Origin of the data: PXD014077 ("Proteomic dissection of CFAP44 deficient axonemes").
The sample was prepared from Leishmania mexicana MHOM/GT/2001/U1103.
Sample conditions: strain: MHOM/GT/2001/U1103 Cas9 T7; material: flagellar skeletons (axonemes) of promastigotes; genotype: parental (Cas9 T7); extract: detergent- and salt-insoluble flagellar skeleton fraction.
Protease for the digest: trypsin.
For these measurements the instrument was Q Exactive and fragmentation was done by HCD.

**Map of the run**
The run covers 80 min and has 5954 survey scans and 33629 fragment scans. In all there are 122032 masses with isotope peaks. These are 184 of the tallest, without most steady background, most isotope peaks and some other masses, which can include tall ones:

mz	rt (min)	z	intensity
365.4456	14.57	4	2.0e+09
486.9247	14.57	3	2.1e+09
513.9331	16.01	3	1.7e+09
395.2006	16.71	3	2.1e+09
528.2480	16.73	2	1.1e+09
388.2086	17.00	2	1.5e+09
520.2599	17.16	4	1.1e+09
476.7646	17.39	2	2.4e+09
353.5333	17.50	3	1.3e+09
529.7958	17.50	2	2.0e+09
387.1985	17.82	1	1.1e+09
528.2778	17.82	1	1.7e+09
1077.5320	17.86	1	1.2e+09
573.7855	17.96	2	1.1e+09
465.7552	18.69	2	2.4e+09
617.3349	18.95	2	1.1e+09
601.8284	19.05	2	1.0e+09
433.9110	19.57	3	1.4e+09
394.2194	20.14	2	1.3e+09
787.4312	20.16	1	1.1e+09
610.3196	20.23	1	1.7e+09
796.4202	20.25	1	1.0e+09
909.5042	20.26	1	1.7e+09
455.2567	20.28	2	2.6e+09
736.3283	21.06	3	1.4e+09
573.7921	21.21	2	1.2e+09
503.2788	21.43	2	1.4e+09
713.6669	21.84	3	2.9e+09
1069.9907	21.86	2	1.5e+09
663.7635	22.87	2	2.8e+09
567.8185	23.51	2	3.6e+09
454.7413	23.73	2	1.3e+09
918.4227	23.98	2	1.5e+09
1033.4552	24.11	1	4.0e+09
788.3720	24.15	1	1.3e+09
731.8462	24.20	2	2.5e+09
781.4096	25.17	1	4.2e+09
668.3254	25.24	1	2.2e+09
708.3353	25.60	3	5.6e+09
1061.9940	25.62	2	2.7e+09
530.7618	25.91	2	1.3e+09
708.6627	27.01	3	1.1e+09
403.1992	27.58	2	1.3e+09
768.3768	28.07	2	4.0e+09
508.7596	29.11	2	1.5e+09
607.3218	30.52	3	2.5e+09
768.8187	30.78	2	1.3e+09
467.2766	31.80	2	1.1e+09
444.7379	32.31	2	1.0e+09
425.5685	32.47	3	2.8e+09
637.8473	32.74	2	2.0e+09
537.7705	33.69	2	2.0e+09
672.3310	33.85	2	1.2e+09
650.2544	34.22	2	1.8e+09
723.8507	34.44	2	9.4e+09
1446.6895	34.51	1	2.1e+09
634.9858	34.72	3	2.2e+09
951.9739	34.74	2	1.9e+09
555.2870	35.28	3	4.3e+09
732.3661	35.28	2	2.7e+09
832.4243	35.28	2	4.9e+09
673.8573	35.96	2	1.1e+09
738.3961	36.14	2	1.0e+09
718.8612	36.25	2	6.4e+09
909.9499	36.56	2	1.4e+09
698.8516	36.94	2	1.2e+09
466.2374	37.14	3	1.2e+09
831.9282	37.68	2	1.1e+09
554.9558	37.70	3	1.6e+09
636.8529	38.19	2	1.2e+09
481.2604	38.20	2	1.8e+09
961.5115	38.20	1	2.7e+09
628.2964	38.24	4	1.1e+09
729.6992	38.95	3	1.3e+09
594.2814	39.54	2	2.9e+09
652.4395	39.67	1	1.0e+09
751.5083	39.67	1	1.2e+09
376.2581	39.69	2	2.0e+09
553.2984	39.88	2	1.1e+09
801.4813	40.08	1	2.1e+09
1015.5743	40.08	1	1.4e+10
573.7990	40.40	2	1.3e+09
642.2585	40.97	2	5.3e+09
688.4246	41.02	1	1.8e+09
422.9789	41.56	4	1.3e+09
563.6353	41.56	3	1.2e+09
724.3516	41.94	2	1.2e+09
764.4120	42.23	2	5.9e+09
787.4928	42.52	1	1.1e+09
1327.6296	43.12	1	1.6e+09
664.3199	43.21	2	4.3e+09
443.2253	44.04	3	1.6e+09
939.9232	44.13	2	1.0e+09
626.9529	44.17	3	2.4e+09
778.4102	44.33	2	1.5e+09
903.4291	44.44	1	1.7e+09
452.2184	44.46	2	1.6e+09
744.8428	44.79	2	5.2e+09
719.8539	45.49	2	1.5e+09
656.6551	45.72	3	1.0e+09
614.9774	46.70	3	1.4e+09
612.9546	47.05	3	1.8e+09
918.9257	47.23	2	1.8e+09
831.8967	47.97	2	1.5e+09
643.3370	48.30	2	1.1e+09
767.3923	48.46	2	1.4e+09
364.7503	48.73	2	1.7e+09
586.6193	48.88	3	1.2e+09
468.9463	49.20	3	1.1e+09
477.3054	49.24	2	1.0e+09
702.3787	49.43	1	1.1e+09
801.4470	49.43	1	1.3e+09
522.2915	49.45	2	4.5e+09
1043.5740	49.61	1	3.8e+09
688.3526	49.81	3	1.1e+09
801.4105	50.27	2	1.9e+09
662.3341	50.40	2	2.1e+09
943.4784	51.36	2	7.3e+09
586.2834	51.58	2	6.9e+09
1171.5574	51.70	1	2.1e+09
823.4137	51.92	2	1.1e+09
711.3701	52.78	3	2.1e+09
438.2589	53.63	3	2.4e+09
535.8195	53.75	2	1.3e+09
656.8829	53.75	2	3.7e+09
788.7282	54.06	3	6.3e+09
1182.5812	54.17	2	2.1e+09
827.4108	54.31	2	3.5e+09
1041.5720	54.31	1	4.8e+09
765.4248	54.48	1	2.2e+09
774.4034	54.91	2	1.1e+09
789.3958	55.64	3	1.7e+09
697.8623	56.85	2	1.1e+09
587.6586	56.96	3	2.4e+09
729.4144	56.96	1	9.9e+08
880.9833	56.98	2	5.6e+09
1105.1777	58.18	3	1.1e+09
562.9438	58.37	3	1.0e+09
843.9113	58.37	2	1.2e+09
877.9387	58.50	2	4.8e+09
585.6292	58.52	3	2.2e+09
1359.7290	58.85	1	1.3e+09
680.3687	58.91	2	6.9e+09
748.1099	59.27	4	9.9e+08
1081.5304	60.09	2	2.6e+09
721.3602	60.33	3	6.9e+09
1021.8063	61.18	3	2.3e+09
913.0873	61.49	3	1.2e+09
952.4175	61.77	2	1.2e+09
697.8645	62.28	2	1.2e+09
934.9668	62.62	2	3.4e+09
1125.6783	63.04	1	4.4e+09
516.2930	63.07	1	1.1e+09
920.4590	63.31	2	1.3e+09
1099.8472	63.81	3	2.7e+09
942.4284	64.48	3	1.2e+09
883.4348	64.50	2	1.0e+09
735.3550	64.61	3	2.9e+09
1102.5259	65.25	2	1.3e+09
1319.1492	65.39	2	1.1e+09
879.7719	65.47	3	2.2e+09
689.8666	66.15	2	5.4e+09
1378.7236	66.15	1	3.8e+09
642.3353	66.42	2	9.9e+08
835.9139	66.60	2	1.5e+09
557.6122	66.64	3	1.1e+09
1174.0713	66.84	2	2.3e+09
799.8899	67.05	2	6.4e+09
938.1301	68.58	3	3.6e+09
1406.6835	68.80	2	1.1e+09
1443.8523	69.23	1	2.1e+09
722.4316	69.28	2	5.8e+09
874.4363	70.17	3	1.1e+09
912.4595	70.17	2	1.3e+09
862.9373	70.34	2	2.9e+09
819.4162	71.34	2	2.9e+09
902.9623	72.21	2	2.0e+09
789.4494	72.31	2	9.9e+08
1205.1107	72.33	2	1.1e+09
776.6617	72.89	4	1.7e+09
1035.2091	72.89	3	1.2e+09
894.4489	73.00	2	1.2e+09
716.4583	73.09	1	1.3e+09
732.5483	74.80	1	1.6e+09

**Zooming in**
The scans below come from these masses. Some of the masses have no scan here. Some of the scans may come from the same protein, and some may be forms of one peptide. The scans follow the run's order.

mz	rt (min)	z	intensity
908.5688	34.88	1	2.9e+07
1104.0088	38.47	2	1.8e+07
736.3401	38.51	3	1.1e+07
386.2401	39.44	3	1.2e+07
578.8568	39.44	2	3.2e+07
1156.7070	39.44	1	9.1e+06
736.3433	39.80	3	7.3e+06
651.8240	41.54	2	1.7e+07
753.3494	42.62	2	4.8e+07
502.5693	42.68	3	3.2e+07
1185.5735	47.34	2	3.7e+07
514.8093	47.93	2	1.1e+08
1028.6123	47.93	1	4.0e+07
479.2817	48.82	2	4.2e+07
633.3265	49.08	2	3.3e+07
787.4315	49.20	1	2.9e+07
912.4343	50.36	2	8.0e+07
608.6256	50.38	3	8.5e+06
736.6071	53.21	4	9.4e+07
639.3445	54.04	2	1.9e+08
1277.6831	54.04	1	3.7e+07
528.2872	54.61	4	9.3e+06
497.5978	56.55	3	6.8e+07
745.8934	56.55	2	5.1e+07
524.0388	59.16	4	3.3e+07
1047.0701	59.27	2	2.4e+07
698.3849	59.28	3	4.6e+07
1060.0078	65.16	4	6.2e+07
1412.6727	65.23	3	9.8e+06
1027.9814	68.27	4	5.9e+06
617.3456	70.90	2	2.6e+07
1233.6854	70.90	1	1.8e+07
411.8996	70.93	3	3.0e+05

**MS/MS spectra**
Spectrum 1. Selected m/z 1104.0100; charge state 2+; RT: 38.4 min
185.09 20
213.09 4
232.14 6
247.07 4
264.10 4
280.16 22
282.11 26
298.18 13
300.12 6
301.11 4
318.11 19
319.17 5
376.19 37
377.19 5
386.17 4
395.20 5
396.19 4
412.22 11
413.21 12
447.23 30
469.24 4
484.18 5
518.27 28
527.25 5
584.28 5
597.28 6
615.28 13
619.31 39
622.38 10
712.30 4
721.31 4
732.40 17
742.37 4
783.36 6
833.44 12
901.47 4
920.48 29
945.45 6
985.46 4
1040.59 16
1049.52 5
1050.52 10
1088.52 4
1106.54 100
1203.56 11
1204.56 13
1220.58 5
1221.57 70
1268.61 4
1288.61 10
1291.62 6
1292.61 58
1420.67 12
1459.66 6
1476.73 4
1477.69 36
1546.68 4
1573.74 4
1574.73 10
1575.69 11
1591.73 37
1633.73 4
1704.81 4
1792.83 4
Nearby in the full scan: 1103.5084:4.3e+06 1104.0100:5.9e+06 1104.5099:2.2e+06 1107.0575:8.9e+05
Interpreted peaks: 1106.54 y12 | 1221.57 y13 | 1292.61 y14 | 619.31 y7 | 1591.73 y17 | 376.19 y4 | 1477.69 y16 | 447.23 y5 | 920.48 y10 | 518.27 y6 | 280.16 int PSL-H2O | 185.09 int PS | 318.11 b3 | 732.40 y8 | 615.28 b6 | 1204.56 y13-NH3 | 298.18 int PSL | 1420.67 y15 | 413.21 int DPSL | 833.44 y9 | 1203.56 y13-H2O | 412.22 int PSLN | 1050.52 y11 isotope | 597.28 b6-H2O | 232.14 y2 | 1049.52 y11 | 484.18 b5-H2O | 319.17 y3 | 1704.81 y18 | 469.24 int PSLNG | 213.09 int DP | 712.30 b7-NH3 | 247.07 int MD
Candidate sequences:
1. AMDPSLNGQAN[+0.9840]GESTLTAAGSGR at M+1, very likely
From: EF-hand domain-containing protein (LMXM_11_0810, E9ANM5)

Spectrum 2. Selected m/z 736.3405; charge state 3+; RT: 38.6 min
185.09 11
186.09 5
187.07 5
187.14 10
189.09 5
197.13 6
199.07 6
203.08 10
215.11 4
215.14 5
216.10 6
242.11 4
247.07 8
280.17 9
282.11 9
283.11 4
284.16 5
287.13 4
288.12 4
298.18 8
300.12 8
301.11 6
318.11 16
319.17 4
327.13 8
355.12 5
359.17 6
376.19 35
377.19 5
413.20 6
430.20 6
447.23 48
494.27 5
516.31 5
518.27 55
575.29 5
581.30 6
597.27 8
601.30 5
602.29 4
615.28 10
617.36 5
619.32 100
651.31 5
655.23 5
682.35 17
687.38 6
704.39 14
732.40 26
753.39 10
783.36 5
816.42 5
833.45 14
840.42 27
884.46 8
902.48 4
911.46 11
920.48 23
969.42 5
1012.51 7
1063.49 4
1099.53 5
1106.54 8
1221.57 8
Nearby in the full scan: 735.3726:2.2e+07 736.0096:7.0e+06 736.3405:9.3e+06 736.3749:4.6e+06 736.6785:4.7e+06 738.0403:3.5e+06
Interpreted peaks: 619.32 y7 | 518.27 y6 | 447.23 y5 | 376.19 y4 | 732.40 y8 | 920.48 y10 | 318.11 b3 | 833.45 y9 | 185.09 int PS | 203.08 b2 | 615.28 b6 | 187.14 int TL-CO | 280.17 int PSL-H2O | 1106.54 y12 | 597.27 b6-H2O | 298.18 int PSL | 1221.57 y13 | 247.07 int MD | 216.10 int AGS | 430.20 y5-NH3 | 413.20 int DPSL | 197.13 int TL-H2O | 359.17 y4-NH3 | 189.09 int ST | 816.42 y9-NH3 | 187.07 int AN[+0.9840] | 186.09 int GQ | 215.14 int TL | 319.17 y3 | 602.29 y7-NH3 | 215.11 y2-NH3 | 287.13 int AAGS
Candidate sequences:
1. AMDPSLNGQAN[+0.9840]GESTLTAAGSGR at M+1, likely
2. AMDPSLN[+0.9840]GQANGESTLTAAGSGR at M+1, long shot
From: EF-hand domain-containing protein (LMXM_11_0810, E9ANM5)

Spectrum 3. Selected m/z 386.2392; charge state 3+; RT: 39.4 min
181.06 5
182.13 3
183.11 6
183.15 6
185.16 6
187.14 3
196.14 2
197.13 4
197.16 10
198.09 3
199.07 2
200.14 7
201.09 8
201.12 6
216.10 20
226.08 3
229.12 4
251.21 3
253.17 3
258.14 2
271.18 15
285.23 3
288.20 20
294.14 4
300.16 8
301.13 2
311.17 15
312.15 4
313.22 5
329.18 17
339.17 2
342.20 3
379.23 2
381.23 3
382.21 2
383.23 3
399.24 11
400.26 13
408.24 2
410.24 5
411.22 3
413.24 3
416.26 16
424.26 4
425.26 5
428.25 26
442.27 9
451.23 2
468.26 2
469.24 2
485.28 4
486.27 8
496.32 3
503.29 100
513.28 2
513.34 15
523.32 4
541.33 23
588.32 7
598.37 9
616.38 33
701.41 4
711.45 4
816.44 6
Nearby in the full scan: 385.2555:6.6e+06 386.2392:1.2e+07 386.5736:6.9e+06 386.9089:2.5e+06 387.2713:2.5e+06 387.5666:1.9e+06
Interpreted peaks: 503.29 y4 | 616.38 y5 | 428.25 b4 | 541.33 b5 | 288.20 y2 | 216.10 int SQ | 329.18 b3 | 416.26 y3 | 513.34 a5 | 271.18 y2-NH3 | 311.17 b3-H2O | 400.26 a4 | 399.24 y3-NH3 | 442.27 int LLSQ | 598.37 y5-H2O | 201.09 int AE | 486.27 y4-NH3 | 300.16 int AEV | 200.14 b2 | 183.11 b2-NH3 | 201.12 int LS | 410.24 b4-H2O | 711.45 y6-H2O | 485.28 y4-H2O | 523.32 b5-H2O | 229.12 int EV | 342.20 int EVL | 182.13 b2-H2O | 198.09 int SQ-H2O | 413.24 int AEVL | 411.22 b4-NH3
Candidate sequences:
1. KAEVLLSQLR, near certain
From: EF-hand domain-containing protein (LMXM_11_0810, E9ANM5)

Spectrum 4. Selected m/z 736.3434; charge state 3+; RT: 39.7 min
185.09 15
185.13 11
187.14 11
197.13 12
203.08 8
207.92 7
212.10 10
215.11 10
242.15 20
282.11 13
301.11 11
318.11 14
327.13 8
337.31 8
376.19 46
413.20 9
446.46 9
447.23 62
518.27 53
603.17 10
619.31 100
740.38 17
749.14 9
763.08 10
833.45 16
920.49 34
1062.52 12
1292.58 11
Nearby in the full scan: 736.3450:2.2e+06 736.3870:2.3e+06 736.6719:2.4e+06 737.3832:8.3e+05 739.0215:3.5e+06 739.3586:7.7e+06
Interpreted peaks: 619.31 y7 | 447.23 y5 | 518.27 y6 | 376.19 y4 | 920.49 y10 | 833.45 y9 | 185.09 int PS | 318.11 b3 | 301.11 int N[+0.9840]GQ | 215.11 y2-NH3 | 413.20 int DPSL | 203.08 b2
Candidate sequences:
1. AMDPSLN[+0.9840]GQANGESTLTAAGSGR at M+1, toss-up
2. AMDPSLNGQAN[+0.9840]GESTLTAAGSGR at M+1, toss-up
3. AMDPSLNGQANGESTLTAAGSGR at M+2, long shot
The 1 Da shift has two readings: isotope or deamidation.
From: EF-hand domain-containing protein (LMXM_11_0810, E9ANM5)

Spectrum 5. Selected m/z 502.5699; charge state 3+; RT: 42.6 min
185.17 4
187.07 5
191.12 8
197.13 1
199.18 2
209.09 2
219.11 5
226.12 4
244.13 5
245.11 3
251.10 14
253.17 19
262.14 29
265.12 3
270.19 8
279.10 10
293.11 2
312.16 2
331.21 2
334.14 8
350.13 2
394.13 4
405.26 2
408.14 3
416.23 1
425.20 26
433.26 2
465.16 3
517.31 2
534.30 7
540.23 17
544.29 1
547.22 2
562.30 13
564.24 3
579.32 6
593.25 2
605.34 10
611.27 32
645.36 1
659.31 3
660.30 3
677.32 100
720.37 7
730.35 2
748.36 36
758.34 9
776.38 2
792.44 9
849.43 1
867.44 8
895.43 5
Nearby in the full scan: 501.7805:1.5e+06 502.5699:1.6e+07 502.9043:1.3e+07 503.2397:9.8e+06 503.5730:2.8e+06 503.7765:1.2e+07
Interpreted peaks: 677.32 b5 | 748.36 b6 | 611.27 y5 | 262.14 y2 | 425.20 y3 | 253.17 b2-NH3 | 540.23 y4 | 251.10 int DY-CO | 562.30 b4 | 279.10 int DY | 758.34 y6 | 270.19 b2 | 867.44 a7 | 191.12 int AF-CO | 334.14 int DAF | 534.30 a4 | 720.37 a6 | 895.43 b7 | 219.11 int AF | 187.07 int DA | 244.13 y2-H2O | 394.13 int DYD | 265.12 int YE-CO | 564.24 int RYED | 465.16 int ADYD | 659.31 b5-H2O | 660.30 b5-NH3 | 245.11 y2-NH3 | 408.14 int YED | 433.26 b3 | 293.11 int YE | 730.35 b6-H2O | 405.26 a3 | 593.25 y5-H2O | 350.13 int ADY | 416.23 b3-NH3 | 544.29 b4-H2O
Candidate sequences:
1. LRYEDAFADYDK, near certain
From: EF-hand domain-containing protein (LMXM_11_0810, E9ANM5)

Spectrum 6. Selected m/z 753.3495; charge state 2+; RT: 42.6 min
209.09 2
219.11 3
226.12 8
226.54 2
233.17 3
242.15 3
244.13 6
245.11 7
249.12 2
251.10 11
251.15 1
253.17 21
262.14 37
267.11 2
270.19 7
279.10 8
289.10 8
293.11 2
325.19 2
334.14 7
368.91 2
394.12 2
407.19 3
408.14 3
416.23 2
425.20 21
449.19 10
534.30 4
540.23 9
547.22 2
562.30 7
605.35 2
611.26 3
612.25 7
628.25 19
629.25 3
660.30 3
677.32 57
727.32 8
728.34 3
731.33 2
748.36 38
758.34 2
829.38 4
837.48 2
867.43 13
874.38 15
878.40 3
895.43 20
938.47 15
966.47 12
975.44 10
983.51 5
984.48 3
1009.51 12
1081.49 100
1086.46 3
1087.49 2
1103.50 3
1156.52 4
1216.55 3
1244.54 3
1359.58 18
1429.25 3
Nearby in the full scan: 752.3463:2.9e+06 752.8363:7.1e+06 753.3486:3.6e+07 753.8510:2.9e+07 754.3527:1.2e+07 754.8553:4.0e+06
The same neutral mass as scan 5, at another charge and at about the same time. Recurring here: scan 5's b5, b6, b7, y2, y3, y4, y5 and y6.
Interpreted peaks: 1081.49 b9 | 677.32 b5 | 748.36 b6 | 262.14 y2 | 253.17 b2-NH3 | 425.20 y3 | 895.43 b7 | 1359.58 b11 | 938.47 a8 | 867.43 a7 | 966.47 b8 | 251.10 int DY-CO | 540.23 y4 | 279.10 int DY | 270.19 b2 | 562.30 b4 | 245.11 y2-NH3 | 334.14 int DAF | 244.13 y2-H2O | 829.38 y7 | 534.30 a4 | 878.40 b7-NH3 | 407.19 y3-H2O | 660.30 b5-NH3 | 611.26 y5 | 408.14 int YED | 219.11 int AF | 731.33 b6-NH3 | 416.23 b3-NH3 | 394.12 int DYD | 758.34 y6 | 293.11 int YE
Candidate sequences:
1. LRYEDAFADYDK, near certain
From: EF-hand domain-containing protein (LMXM_11_0810, E9ANM5)

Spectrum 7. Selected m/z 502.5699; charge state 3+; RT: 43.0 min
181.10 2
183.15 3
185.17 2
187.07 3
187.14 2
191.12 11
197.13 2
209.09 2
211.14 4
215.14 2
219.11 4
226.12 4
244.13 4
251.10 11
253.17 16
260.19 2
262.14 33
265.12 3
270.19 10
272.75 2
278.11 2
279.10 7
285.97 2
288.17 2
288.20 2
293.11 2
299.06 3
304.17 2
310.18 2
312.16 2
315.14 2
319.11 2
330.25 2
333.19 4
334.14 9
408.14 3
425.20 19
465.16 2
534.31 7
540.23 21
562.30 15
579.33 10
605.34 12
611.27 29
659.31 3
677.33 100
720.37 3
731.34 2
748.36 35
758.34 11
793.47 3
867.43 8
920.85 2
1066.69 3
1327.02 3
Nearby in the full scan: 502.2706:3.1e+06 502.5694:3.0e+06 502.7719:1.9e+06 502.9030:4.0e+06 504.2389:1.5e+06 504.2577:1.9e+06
The same precursor as scan 5 and at about the same time. Recurring here: scan 5's b4, b5, b6, y2, y3, y4, y5 and y6.
Interpreted peaks: 677.33 b5 | 748.36 b6 | 262.14 y2 | 611.27 y5 | 540.23 y4 | 425.20 y3 | 253.17 b2-NH3 | 562.30 b4 | 191.12 int AF-CO | 251.10 int DY-CO | 758.34 y6 | 270.19 b2 | 334.14 int DAF | 279.10 int DY | 219.11 int AF | 244.13 y2-H2O | 408.14 int YED | 187.07 int DA | 720.37 a6 | 659.31 b5-H2O | 265.12 int YE-CO | 731.34 b6-NH3 | 465.16 int ADYD | 293.11 int YE
Candidate sequences:
1. LRYEDAFADYDK, near certain
From: EF-hand domain-containing protein (LMXM_11_0810, E9ANM5)

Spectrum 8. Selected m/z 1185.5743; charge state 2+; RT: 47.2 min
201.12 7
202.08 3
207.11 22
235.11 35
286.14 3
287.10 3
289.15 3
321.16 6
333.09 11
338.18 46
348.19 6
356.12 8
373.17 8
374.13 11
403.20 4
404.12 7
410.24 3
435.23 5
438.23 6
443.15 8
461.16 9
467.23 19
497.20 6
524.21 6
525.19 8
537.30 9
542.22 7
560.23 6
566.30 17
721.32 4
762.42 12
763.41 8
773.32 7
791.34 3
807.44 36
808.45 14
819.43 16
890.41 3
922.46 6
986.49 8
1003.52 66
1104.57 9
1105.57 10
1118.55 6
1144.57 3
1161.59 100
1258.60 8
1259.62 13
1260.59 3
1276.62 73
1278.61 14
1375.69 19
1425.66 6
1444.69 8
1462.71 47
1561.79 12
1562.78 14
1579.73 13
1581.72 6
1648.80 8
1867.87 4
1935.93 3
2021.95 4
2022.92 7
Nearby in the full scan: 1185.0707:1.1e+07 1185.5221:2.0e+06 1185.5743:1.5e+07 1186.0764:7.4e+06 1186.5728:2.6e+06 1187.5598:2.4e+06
Interpreted peaks: 1161.59 y11 | 1276.62 y12 | 1003.52 y9 | 1462.71 y14 | 338.18 y2 | 235.11 b2 | 207.11 a2 | 467.23 y3 | 1375.69 y13 | 566.30 y4 | 819.43 y7 | 1562.78 y15 isotope | 1259.62 y12-H2O isotope | 1561.79 y15 | 762.42 y6 | 374.13 int SGDN | 1105.57 y10 isotope | 1104.57 y10 | 537.30 int PSGPVV | 1258.60 y12-H2O | 1648.80 y16 | 373.17 int ISGD | 986.49 y9-NH3 | 1444.69 y14-H2O | 201.12 int IS | 348.19 b3 | 321.16 y2-NH3 | 438.23 int PSGPV | 435.23 b4 | 721.32 b7 | 2021.95 y20 | 287.10 int GDN | 202.08 int NS | 286.14 int TPS | 1144.57 y11-NH3 | 890.41 b9-NH3
Candidate sequences:
1. AYISGDNSVSVN[+0.9840]GTPSGPVVEYR at M+1, very likely
From: EF-hand domain-containing protein (LMXM_11_0810, E9ANM5)

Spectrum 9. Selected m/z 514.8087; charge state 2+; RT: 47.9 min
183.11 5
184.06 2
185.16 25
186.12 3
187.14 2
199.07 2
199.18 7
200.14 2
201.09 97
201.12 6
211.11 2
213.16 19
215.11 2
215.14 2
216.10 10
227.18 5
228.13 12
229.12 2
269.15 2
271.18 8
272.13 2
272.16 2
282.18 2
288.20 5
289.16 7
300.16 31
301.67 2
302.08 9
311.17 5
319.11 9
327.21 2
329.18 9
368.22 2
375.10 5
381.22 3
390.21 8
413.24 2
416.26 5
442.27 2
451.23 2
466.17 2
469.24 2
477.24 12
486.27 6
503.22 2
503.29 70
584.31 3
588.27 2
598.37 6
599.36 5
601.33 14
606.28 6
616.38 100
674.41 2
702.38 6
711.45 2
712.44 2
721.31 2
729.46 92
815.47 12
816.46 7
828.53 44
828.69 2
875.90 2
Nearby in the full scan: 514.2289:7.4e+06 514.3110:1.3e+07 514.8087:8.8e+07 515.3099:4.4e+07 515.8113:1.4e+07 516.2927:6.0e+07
Relative to scan 3, the neutral mass is about 128.09 Da lighter. The peaks in common include scan 3's y2, y3, y4 and y5. Shifted by that mass: that scan's b3 to 201.09 (b2 here), b4 to 300.16 (b3 here), b5 to 413.24 (b4 here).
Interpreted peaks: 616.38 y5 | 201.09 b2 | 729.46 y6 | 503.29 y4 | 828.53 y7 | 300.16 b3 | 185.16 int VL-CO | 213.16 int VL | 216.10 int SQ | 329.18 int LSQ | 271.18 y2-NH3 | 199.18 int LL-CO | 486.27 y4-NH3 | 201.12 int LS | 598.37 y5-H2O | 288.20 y2 | 311.17 int LSQ-H2O | 183.11 int LS-H2O | 227.18 int LL | 416.26 y3 | 413.24 b4 | 711.45 y6-H2O | 272.16 a3 | 211.11 int EV-H2O | 229.12 int EV | 442.27 int LLSQ
Candidate sequences:
1. AEVLLSQLR, near certain
From: EF-hand domain-containing protein (LMXM_11_0810, E9ANM5)

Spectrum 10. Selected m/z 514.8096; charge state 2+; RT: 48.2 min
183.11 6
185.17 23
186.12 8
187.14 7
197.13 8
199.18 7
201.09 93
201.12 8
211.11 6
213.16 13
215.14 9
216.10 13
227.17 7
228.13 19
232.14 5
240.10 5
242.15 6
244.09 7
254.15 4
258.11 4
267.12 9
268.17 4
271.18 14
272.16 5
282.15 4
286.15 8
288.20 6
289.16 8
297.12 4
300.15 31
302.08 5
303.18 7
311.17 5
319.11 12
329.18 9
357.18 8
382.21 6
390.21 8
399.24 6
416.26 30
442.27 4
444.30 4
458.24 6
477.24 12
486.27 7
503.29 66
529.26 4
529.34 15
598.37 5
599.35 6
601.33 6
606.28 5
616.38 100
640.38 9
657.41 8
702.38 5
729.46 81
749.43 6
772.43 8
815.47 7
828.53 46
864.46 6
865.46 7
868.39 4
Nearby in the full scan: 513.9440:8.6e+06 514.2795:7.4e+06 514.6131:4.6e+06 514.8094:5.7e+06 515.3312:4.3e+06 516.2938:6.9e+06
The same precursor as scan 9 and at about the same time. Recurring here: that scan's b2, b3, y2, y3, y4, y5, y6 and y7.
Interpreted peaks: 616.38 y5 | 201.09 b2 | 729.46 y6 | 503.29 y4 | 828.53 y7 | 300.15 b3 | 416.26 y3 | 185.17 int VL-CO | 271.18 y2-NH3 | 213.16 int VL | 216.10 int SQ | 329.18 int LSQ | 201.12 int LS | 199.18 int LL-CO | 486.27 y4-NH3 | 227.17 int LL | 288.20 y2 | 242.15 int QL | 183.11 int LS-H2O | 599.35 y5-NH3 | 399.24 y3-NH3 | 311.17 int LSQ-H2O | 272.16 a3 | 598.37 y5-H2O | 282.15 b3-H2O | 442.27 int LLSQ
Candidate sequences:
1. AEVLLSQLR, near certain
From: EF-hand domain-containing protein (LMXM_11_0810, E9ANM5)

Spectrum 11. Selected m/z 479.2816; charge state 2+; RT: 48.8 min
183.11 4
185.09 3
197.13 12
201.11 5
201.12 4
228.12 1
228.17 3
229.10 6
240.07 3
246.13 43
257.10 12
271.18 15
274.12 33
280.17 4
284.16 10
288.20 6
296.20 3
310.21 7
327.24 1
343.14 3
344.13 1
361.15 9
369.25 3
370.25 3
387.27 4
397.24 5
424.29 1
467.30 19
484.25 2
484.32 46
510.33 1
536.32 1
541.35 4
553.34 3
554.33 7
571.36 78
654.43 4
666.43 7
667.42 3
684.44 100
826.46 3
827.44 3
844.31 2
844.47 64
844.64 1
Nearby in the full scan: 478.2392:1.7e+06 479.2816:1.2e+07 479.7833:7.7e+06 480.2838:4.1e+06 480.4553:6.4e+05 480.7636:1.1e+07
Interpreted peaks: 684.44 y6 | 571.36 y5 | 844.47 y7 | 484.32 y4 | 246.13 a2 | 274.12 b2 | 467.30 y4-NH3 | 271.18 y2-NH3 | 197.13 int PV | 284.16 int SPV | 361.15 int C[+57.0215]LS | 554.33 y5-NH3 | 666.43 y6-H2O | 310.21 int PVL | 288.20 y2 | 397.24 int LSPV | 201.12 int LS | 183.11 int LS-H2O | 387.27 y3 | 826.46 y7-H2O | 553.34 y5-H2O | 343.14 int C[+57.0215]LS-H2O | 185.09 int SP | 827.44 y7-NH3 | 370.25 y3-NH3
Candidate sequences:
1. IC[+57.0215]LSPVLR, near certain
From: EF-hand domain-containing protein (LMXM_11_0810, E9ANM5)

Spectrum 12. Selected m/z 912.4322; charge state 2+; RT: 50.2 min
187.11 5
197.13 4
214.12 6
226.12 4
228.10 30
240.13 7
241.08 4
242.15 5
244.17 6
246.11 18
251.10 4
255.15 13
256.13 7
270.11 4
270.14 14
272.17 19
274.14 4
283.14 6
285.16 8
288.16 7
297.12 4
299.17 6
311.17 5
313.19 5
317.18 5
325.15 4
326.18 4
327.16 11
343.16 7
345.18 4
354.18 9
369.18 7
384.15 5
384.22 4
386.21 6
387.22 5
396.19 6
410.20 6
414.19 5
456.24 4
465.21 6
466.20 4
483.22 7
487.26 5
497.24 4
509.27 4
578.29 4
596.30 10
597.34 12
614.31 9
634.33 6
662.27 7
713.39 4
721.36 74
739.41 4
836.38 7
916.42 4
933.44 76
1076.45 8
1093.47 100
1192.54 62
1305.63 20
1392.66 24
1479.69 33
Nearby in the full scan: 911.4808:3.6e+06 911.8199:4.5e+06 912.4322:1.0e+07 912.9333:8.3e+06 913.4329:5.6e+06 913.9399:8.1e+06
Interpreted peaks: 1093.47 y9 | 933.44 y8 | 721.36 y6 | 1192.54 y10 | 1479.69 y13 | 228.10 b3-H2O | 1392.66 y12 | 1305.63 y11 | 272.17 y2 | 246.11 b3 | 270.14 int SSL-H2O | 255.15 y2-NH3 | 327.16 b4-H2O | 614.31 b7-H2O | 1076.45 y9-NH3 | 836.38 y7 | 288.16 int SSL | 256.13 int SVS-H2O | 634.33 y5 | 187.11 int SV | 317.18 a4 | 414.19 b5-H2O | 387.22 int VSSL | 487.26 y4 | 274.14 int SVS | 345.18 b4 | 713.39 b8-H2O | 916.42 y8-NH3
Candidate sequences:
1. TGSVSSLVC[+57.0215]PDSFTNPR, near certain
From: EF-hand domain-containing protein (LMXM_11_0810, E9ANM5)

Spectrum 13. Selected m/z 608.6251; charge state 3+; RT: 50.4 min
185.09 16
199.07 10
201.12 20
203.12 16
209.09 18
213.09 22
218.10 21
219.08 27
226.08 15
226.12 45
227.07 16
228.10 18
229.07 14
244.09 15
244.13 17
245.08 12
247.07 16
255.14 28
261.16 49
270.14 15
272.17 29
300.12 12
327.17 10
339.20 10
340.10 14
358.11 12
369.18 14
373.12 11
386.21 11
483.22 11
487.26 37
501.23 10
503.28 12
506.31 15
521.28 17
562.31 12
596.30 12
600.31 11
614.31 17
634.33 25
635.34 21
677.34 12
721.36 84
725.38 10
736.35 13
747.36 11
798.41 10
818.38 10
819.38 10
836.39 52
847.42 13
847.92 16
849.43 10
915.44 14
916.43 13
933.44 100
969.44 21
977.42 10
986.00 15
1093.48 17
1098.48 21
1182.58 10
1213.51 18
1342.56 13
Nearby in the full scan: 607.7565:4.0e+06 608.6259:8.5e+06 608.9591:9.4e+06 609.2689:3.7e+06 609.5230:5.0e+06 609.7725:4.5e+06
Same neutral mass as scan 12, in a different charge state and at about the same time. The peaks in common include scan 12's y2, y4, y5, y6, y7, y8 and y9.
Interpreted peaks: 933.44 y8 | 721.36 y6 | 836.39 y7 | 226.12 int GSV-H2O | 487.26 y4 | 272.17 y2 | 255.14 y2-NH3 | 634.33 y5 | 213.09 int PD | 201.12 int SL | 228.10 b3-H2O | 1093.48 y9 | 244.13 int GSV | 614.31 b7-H2O | 185.09 int PD-CO | 915.44 y8-H2O | 916.43 y8-NH3 | 300.12 int PDS | 373.12 int C[+57.0215]PD | 386.21 y3 | 819.38 y7-H2O isotope | 327.17 b4-H2O | 818.38 y7-H2O | 501.23 b6-H2O
Candidate sequences:
1. TGSVSSLVC[+57.0215]PDSFTNPR, near certain
From: EF-hand domain-containing protein (LMXM_11_0810, E9ANM5)

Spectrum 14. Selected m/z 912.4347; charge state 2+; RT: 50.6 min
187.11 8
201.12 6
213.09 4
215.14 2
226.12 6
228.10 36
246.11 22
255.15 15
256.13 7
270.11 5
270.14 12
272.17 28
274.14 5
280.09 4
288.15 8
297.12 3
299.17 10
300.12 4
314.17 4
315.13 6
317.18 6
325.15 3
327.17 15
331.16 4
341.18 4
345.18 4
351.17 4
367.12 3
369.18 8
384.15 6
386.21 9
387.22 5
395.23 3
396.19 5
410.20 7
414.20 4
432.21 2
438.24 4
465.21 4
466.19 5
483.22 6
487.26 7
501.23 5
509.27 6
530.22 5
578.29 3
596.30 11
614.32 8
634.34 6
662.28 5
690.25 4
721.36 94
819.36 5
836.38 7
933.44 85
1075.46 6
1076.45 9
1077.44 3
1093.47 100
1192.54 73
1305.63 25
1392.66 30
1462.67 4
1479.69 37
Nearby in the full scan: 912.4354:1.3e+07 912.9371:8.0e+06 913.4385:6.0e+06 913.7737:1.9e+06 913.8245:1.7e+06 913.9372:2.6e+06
Same neutral mass as scan 13, in a different charge state and at about the same time. Shared peaks include that scan's y2, y3, y4, y6, y7, y8 and y9.
Interpreted peaks: 1093.47 y9 | 721.36 y6 | 933.44 y8 | 1192.54 y10 | 1479.69 y13 | 228.10 b3-H2O | 1392.66 y12 | 272.17 y2 | 1305.63 y11 | 246.11 b3 | 255.15 y2-NH3 | 327.17 b4-H2O | 270.14 int SSL-H2O | 386.21 y3 | 1076.45 y9-NH3 | 288.15 int SSL | 614.32 b7-H2O | 187.11 int SV | 487.26 y4 | 256.13 int SVS-H2O | 836.38 y7 | 317.18 a4 | 1075.46 y9-H2O | 201.12 int SL | 662.28 int PDSFTN | 387.22 int VSSL | 819.36 y7-NH3 | 501.23 b6-H2O | 274.14 int SVS | 414.20 b5-H2O | 345.18 b4 | 213.09 int PD | 331.16 int GSVS | 300.12 int PDS | 1462.67 y13-NH3 | 432.21 b5
Candidate sequences:
1. TGSVSSLVC[+57.0215]PDSFTNPR, near certain
From: EF-hand domain-containing protein (LMXM_11_0810, E9ANM5)

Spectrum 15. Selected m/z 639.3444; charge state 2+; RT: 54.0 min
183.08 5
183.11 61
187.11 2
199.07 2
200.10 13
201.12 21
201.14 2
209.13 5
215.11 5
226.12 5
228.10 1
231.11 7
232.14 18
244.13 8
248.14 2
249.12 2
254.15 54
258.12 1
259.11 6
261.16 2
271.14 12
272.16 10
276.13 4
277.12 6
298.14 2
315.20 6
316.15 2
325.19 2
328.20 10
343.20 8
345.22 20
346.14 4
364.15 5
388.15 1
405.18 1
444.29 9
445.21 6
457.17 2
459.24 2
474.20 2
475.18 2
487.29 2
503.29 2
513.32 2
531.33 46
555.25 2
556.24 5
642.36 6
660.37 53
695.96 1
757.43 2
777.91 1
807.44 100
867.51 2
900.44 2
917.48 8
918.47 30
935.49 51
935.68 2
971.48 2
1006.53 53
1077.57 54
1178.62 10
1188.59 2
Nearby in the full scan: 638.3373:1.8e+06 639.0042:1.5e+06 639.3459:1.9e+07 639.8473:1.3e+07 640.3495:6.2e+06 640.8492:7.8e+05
Interpreted peaks: 807.44 y7 | 183.11 b2-H2O | 1077.57 y10 | 254.15 b3-H2O | 660.37 y6 | 1006.53 y9 | 935.49 y8 | 531.33 y5 | 918.47 y8-NH3 | 201.12 b2 | 345.22 y3 | 232.14 y2 | 200.10 int AQ | 271.14 int AAQ | 328.20 y3-NH3 | 272.16 b3 | 1178.62 y11 | 444.29 y4 | 917.48 y8-H2O | 244.13 int TAA | 343.20 b4 | 277.12 int FE | 315.20 a4 | 642.36 y6-H2O | 259.11 int FE-H2O | 215.11 y2-NH3 | 226.12 int TAA-H2O | 364.15 int FES | 346.14 int FES-H2O | 276.13 int QF | 249.12 int FE-CO | 248.14 int QF-CO | 316.15 int ESV | 459.24 y8-H2O 2+ | 298.14 int ESV-H2O | 187.11 int SV | 325.19 b4-H2O | 513.32 y5-H2O | 405.18 int QFE
Candidate sequences:
1. VTAAQFESVLGR, near certain
From: EF-hand domain-containing protein (LMXM_11_0810, E9ANM5)

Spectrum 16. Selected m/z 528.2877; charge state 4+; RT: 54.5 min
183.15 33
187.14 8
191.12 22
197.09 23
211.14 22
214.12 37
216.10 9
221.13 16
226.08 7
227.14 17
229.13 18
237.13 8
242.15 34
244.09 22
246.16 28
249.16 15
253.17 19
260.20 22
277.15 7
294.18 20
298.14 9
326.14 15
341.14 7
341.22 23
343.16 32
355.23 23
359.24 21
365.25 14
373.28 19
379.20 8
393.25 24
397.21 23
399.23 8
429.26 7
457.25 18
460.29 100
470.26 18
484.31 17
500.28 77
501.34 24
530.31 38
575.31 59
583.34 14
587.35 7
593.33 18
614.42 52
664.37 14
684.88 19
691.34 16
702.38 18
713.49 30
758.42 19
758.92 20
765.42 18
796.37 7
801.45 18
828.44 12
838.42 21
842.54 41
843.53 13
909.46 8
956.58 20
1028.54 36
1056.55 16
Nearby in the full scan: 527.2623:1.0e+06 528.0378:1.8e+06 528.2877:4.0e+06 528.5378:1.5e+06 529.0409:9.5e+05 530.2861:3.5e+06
Interpreted peaks: 460.29 y4 | 575.31 y5 | 530.31 b5-CH4SO | 1028.54 y9 | 343.16 int NID | 246.16 y2 | 393.25 b4-CH4SO | 359.24 y3 | 758.92 b13-H2O 2+ | 294.18 b3-CH4SO | 758.42 y13 2+ | 684.88 y12 2+ | 229.13 y2-NH3 | 457.25 b4 | 341.14 int PEN | 429.26 a4
Candidate sequences:
1. M[+15.9949]PLVHFALRPENIDTLAR at M+1, very likely
From: EF-hand domain-containing protein (LMXM_11_0810, E9ANM5)

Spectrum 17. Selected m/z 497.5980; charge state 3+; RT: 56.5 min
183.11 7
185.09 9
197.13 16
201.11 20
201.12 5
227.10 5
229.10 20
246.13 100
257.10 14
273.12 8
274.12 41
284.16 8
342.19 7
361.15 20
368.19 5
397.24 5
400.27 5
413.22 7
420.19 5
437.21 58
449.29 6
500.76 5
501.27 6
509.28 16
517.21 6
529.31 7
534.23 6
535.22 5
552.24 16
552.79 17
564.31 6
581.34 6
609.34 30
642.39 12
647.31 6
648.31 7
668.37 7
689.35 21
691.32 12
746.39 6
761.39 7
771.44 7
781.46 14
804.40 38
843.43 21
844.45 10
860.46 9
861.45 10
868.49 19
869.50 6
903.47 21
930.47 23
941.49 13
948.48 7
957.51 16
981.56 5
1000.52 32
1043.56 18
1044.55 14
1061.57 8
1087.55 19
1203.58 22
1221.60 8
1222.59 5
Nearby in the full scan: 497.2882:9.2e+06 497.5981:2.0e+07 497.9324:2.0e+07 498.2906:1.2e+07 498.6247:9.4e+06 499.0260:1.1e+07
Interpreted peaks: 246.13 a2 | 437.21 y3 | 274.12 b2 | 804.40 y6-NH3 | 1000.52 y8-NH3 | 609.34 y10 2+ | 689.35 y11 2+ | 903.47 y7-NH3 | 361.15 int C[+57.0215]LS | 1087.55 y9-NH3 | 552.79 y9 2+ | 552.24 y4 | 509.28 y8 2+ | 197.13 int PV | 691.32 y5-NH3 | 185.09 int SP | 284.16 int SPV | 273.12 y2-NH3 | 183.11 int LS-H2O | 581.34 int PVLRD | 501.27 y8-NH3 2+ isotope | 534.23 y4-H2O | 420.19 y3-NH3 | 500.76 y8-NH3 2+ | 535.22 y4-NH3 | 397.24 int LSPV | 201.12 int LS
Candidate sequences:
1. IC[+57.0215]LSPVLRDFDR, near certain
From: EF-hand domain-containing protein (LMXM_11_0810, E9ANM5)

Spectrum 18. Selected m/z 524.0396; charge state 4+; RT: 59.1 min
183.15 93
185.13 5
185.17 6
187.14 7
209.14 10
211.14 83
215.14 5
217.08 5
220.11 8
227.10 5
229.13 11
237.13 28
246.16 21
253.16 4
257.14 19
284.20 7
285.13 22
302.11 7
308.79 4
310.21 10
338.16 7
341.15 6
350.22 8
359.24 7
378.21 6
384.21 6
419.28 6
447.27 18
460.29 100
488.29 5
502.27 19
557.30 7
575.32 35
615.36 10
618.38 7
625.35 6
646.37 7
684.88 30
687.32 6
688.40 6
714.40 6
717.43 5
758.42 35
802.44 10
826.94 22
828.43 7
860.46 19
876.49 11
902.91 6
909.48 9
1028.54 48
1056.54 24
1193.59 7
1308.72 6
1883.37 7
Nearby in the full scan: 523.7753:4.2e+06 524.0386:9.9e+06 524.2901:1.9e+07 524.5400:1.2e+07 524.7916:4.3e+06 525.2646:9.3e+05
Interpreted peaks: 460.29 y4 | 1028.54 y9 | 575.32 y5 | 758.42 y13 2+ | 684.88 y12 2+ | 826.94 y14 2+ | 246.16 y2 | 447.27 int PLVH | 229.13 y2-NH3 | 876.49 y15 2+ | 310.21 int PLV | 802.44 y7 | 350.22 int LVH | 359.24 y3 | 646.37 b11 2+ | 557.30 y5-H2O | 688.40 y6 | 341.15 int PEN | 384.21 int VHF | 488.29 int FALR
Candidate sequences:
1. MPLVHFALRPENIDTLAR, near certain
From: EF-hand domain-containing protein (LMXM_11_0810, E9ANM5)

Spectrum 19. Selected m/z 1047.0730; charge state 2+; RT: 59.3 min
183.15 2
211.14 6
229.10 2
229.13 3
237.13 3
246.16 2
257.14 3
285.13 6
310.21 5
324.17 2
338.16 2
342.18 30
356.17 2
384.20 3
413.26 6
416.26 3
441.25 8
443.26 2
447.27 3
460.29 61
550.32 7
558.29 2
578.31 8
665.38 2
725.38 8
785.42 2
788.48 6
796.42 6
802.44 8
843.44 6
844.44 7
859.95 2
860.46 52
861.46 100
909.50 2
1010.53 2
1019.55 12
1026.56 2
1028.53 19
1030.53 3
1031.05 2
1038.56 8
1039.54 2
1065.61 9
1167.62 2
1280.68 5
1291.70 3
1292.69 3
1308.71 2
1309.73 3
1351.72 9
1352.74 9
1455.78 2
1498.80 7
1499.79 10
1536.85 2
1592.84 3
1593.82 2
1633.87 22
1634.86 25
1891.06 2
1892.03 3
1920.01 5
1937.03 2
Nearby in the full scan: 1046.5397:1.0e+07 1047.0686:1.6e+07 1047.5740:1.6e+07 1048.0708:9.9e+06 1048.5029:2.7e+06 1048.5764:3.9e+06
The same neutral mass as scan 18, at another charge and at about the same time. Shared peaks include scan 18's y2, y4, y7 and y9.
Interpreted peaks: 460.29 y4 | 342.18 b3 | 1634.86 y14-H2O | 1633.87 b14 | 1028.53 y9 | 1065.61 b9 | 1351.72 y12-NH3 | 578.31 b5 | 802.44 y7 | 1038.56 precursor-NH3 2+ | 725.38 b6 | 441.25 b4 | 1498.80 y13-NH3 | 550.32 a5 | 285.13 int HF | 413.26 a4 | 211.14 int PL | 796.42 b7 | 1280.68 y11-NH3 | 310.21 int PLV | 447.27 int PLVH | 384.20 int VHF | 257.14 int HF-CO | 1291.70 b11 | 229.13 y2-NH3 | 237.13 int VH | 229.10 b2 | 324.17 b3-H2O | 1010.53 y9-H2O | 1167.62 y10-NH3 | 246.16 y2 | 443.26 y4-NH3 | 909.50 b8 | 785.42 y7-NH3 | 665.38 int PLVHFA | 558.29 y5-NH3 | 183.15 int PL-CO | 356.17 int HFA
Candidate sequences:
1. MPLVHFALRPENIDTLAR, near certain
From: EF-hand domain-containing protein (LMXM_11_0810, E9ANM5)

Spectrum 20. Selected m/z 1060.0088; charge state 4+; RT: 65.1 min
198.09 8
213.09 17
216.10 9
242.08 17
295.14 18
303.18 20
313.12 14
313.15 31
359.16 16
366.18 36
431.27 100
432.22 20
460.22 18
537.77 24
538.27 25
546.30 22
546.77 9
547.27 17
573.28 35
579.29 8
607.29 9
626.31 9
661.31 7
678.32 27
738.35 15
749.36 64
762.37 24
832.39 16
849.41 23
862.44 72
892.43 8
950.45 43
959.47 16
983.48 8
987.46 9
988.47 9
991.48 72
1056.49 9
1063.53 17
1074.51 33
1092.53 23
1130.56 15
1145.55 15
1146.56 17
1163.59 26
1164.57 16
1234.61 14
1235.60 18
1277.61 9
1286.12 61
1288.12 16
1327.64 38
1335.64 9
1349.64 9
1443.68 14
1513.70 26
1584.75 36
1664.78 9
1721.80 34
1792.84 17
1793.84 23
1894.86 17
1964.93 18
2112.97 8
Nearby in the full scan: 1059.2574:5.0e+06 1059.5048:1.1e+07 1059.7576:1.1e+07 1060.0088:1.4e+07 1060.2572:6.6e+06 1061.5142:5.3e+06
Interpreted peaks: 431.27 y3 | 991.48 b9 | 862.44 b8 | 749.36 b7 | 1286.12 y23 2+ | 950.45 y8 | 1327.64 y11 | 366.18 b3 | 1584.75 y14 | 573.28 b11-H2O 2+ | 1721.80 y15 | 1074.51 b10-H2O | 313.15 int PSQ | 678.32 b6 | 1513.70 y13 | 538.27 b10-H2O 2+ isotope | 762.37 y6 | 537.77 b10-H2O 2+ | 849.41 y7 | 1793.84 y16 isotope | 1092.53 b10 | 546.30 y4 | 460.22 int PTNF | 1964.93 y18 | 295.14 int PSQ-H2O | 547.27 b10 2+ isotope | 1792.84 y16 | 1063.53 y9 | 1146.56 b11-NH3 | 359.16 int TAAD | 832.39 b17 2+ | 738.35 b15-H2O 2+ | 1145.55 b11-H2O | 1234.61 b12 | 216.10 int SQ | 607.29 int PTNFF | 1349.64 b13 | 988.47 b20 2+ | 626.31 int PSQALE | 1277.61 y23-NH3 2+ | 1335.64 y24 2+ | 546.77 b10 2+ | 1056.49 y19 2+ | 198.09 int SQ-H2O
Candidate sequences:
1. DIHPSQALETAADGSAVPTNFFATAHAADTYLTSTDDQRK at M+3, near certain
From: EF-hand domain-containing protein (LMXM_11_0810, E9ANM5)

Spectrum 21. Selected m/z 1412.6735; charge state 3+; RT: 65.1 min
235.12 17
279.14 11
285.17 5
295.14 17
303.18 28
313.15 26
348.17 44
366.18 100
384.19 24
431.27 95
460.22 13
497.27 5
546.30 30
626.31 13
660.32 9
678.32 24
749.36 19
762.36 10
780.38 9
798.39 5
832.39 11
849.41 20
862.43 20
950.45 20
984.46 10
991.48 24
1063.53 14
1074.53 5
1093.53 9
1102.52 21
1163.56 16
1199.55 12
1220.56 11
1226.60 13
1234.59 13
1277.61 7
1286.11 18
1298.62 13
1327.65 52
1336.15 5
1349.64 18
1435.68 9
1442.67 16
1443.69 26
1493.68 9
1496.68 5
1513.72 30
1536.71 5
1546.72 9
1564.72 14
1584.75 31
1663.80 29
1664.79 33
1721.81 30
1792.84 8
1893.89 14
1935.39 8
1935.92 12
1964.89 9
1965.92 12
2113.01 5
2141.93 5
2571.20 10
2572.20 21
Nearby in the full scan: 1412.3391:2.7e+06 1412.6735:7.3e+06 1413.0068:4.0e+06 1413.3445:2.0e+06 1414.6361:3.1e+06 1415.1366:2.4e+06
Interpreted peaks: 366.18 b3 | 431.27 y3 | 1327.65 y11 | 348.17 b3-H2O | 1664.79 b17 isotope | 1584.75 y14 | 1513.72 y13 | 546.30 y4 | 1721.81 y15 | 1663.80 b17 | 313.15 int PSQ | 1443.69 y27 2+ | 678.32 b6 | 991.48 b9 | 384.19 int PSQA | 2572.20 y23 | 950.45 y8 | 862.43 b8 | 849.41 y7 | 749.36 b7 | 1349.64 b13 | 295.14 int PSQ-H2O | 235.12 int HP | 1163.56 b11 | 1442.67 y12 | 1893.89 y17 | 1063.53 y9 | 1564.72 b16 | 1226.60 y10 | 1234.59 b12 | 626.31 int PSQALE | 832.39 b17 2+ | 762.36 y6 | 1493.68 b15 | 1546.72 b16-H2O | 660.32 b6-H2O | 1935.39 y37 2+ | 1792.84 y16 | 1277.61 y23-H2O 2+ | 1496.68 y13-NH3 | 285.17 int QR | 1074.53 b10-H2O | 1336.15 y24 2+ | 497.27 int PSQAL | 1536.71 y29 2+
Candidate sequences:
1. DIHPSQALETAADGSAVPTN[+0.9840]FFATAHAADTYLTSTDDQRK at M+1, toss-up
2. DIHPSQALETAADGSAVPTNFFATAHAADTYLTSTDDQRK at M+2, long shot
The 1 Da shift has two readings: isotope or deamidation.
From: EF-hand domain-containing protein (LMXM_11_0810, E9ANM5)

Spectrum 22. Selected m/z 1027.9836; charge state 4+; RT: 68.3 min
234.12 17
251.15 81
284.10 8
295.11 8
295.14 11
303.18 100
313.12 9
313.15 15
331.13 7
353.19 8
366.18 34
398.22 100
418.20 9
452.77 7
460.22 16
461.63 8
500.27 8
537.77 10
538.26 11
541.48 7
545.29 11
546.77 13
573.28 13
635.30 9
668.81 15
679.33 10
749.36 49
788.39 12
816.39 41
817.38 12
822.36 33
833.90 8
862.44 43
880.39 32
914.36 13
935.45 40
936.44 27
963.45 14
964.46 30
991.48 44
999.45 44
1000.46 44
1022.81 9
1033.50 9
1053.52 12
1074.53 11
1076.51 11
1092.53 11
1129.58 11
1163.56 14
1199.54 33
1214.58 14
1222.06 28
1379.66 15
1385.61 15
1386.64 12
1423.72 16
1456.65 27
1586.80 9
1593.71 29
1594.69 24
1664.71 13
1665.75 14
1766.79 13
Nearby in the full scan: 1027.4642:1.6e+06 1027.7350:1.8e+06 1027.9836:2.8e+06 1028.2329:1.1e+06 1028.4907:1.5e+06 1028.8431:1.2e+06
Interpreted peaks: 303.18 y2 | 251.15 int IH | 749.36 b7 | 991.48 b9 | 862.44 b8 | 935.45 y8 | 366.18 b3 | 822.36 y7 | 1199.54 y10 | 1593.71 y14 | 1222.06 y22 2+ | 1456.65 y13 | 460.22 int PTNF | 1385.61 y12 | 313.15 int PSQ | 1163.56 b11 | 546.77 b10 2+ | 573.28 b11-H2O 2+ | 538.26 b10-NH3 2+ | 1074.53 b10-H2O | 295.14 int FF | 1092.53 b10 | 537.77 b10-H2O 2+ | 418.20 y3 | 331.13 int ADGS
Candidate sequences:
1. DIHPSQALETAADGSAVPTNFFATAHAADTYLTSTDDQR at M+3, very likely
From: EF-hand domain-containing protein (LMXM_11_0810, E9ANM5)

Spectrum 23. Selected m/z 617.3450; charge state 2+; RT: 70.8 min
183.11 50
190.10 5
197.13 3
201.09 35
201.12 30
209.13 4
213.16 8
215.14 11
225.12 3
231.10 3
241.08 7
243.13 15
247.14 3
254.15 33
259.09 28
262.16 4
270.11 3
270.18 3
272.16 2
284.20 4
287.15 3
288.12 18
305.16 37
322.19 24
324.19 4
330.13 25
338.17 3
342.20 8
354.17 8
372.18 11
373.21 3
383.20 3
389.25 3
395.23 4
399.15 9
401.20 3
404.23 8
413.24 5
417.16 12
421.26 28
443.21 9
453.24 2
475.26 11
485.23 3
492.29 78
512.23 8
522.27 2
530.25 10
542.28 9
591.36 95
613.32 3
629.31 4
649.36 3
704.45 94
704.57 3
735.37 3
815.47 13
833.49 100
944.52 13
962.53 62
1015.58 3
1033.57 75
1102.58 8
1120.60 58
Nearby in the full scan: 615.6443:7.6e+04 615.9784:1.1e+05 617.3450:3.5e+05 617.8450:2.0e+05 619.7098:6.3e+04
Interpreted peaks: 833.49 y7 | 591.36 y5 | 704.45 y6 | 492.29 y4 | 1033.57 y9 | 962.53 y8 | 1120.60 y10 | 183.11 b2-H2O | 305.16 y2-NH3 | 201.09 int AE | 254.15 b3-H2O | 201.12 b2 | 259.09 int EE | 421.26 y3 | 330.13 int AEE | 322.19 y2 | 288.12 int SAE | 243.13 int EL | 944.52 y8-H2O | 815.47 y7-H2O | 417.16 int SAEE | 475.26 y4-NH3 | 215.14 int EL-CO | 372.18 int EEL | 530.25 b5 | 443.21 int AEEL | 1102.58 y10-H2O | 404.23 y3-NH3 | 512.23 b5-H2O | 342.20 int ELV | 213.16 int LV | 354.17 int EEL-H2O | 241.08 int EE-H2O | 413.24 int ELVA | 284.20 int LVA | 324.19 int ELV-H2O | 231.10 int EE-CO | 383.20 b4-H2O | 225.12 int EL-H2O | 270.18 int VAV | 247.14 int VF | 373.21 a4 | 270.11 int SAE-H2O | 401.20 b4 | 272.16 b3
Candidate sequences:
1. LSAEELVAVFR, near certain
From: EF-hand domain-containing protein (LMXM_11_0810, E9ANM5)

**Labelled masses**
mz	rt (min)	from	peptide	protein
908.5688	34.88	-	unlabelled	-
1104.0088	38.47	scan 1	AMDPSLNGQAN[+0.9840]GESTLTAAGSGR at M+1	EF-hand domain-containing protein (E9ANM5)
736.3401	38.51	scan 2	AMDPSLNGQAN[+0.9840]GESTLTAAGSGR at M+1 (uncertain)	EF-hand domain-containing protein (E9ANM5)
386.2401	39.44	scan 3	KAEVLLSQLR	EF-hand domain-containing protein (E9ANM5)
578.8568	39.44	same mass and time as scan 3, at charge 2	KAEVLLSQLR	EF-hand domain-containing protein (E9ANM5)
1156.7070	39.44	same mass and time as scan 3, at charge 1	KAEVLLSQLR	EF-hand domain-containing protein (E9ANM5)
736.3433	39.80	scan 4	AMDPSLN[+0.9840]GQANGESTLTAAGSGR at M+1 (uncertain)	EF-hand domain-containing protein (E9ANM5)
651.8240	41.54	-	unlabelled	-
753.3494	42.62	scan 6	LRYEDAFADYDK	EF-hand domain-containing protein (E9ANM5)
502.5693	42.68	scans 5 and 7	LRYEDAFADYDK	EF-hand domain-containing protein (E9ANM5)
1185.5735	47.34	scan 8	AYISGDNSVSVN[+0.9840]GTPSGPVVEYR at M+1	EF-hand domain-containing protein (E9ANM5)
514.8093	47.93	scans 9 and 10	AEVLLSQLR	EF-hand domain-containing protein (E9ANM5)
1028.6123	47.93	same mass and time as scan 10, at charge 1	AEVLLSQLR	EF-hand domain-containing protein (E9ANM5)
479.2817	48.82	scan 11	IC[+57.0215]LSPVLR	EF-hand domain-containing protein (E9ANM5)
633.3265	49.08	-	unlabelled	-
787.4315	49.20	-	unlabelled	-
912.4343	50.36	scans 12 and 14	TGSVSSLVC[+57.0215]PDSFTNPR	EF-hand domain-containing protein (E9ANM5)
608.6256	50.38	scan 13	TGSVSSLVC[+57.0215]PDSFTNPR	EF-hand domain-containing protein (E9ANM5)
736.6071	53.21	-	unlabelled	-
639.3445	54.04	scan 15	VTAAQFESVLGR	EF-hand domain-containing protein (E9ANM5)
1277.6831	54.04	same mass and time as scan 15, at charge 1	VTAAQFESVLGR	EF-hand domain-containing protein (E9ANM5)
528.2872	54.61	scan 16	M[+15.9949]PLVHFALRPENIDTLAR at M+1	EF-hand domain-containing protein (E9ANM5)
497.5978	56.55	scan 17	IC[+57.0215]LSPVLRDFDR	EF-hand domain-containing protein (E9ANM5)
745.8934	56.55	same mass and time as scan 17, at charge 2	IC[+57.0215]LSPVLRDFDR	EF-hand domain-containing protein (E9ANM5)
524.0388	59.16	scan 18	MPLVHFALRPENIDTLAR	EF-hand domain-containing protein (E9ANM5)
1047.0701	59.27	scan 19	MPLVHFALRPENIDTLAR	EF-hand domain-containing protein (E9ANM5)
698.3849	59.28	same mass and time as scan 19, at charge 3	MPLVHFALRPENIDTLAR	EF-hand domain-containing protein (E9ANM5)
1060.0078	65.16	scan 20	DIHPSQALETAADGSAVPTNFFATAHAADTYLTSTDDQRK at M+3	EF-hand domain-containing protein (E9ANM5)
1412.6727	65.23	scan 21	DIHPSQALETAADGSAVPTN[+0.9840]FFATAHAADTYLTSTDDQRK at M+1 (uncertain)	EF-hand domain-containing protein (E9ANM5)
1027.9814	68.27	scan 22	DIHPSQALETAADGSAVPTNFFATAHAADTYLTSTDDQR at M+3	EF-hand domain-containing protein (E9ANM5)
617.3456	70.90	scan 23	LSAEELVAVFR	EF-hand domain-containing protein (E9ANM5)
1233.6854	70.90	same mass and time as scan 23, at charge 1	LSAEELVAVFR	EF-hand domain-containing protein (E9ANM5)
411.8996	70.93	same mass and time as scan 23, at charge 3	LSAEELVAVFR	EF-hand domain-containing protein (E9ANM5)

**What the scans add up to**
- Scans 1, 2, 3, 4, 5, 6, 7, 8, 9, 10, 11, 12, 13, 14, 15, 16, 17, 18, 19, 20, 21, 22 and 23: 13 peptides of EF-hand domain-containing protein (LMXM_11_0810, E9ANM5). These scans cover residues 207-229, 243-270, 278-289, 295-347, 352-400 and 408-419 of its 974 residues.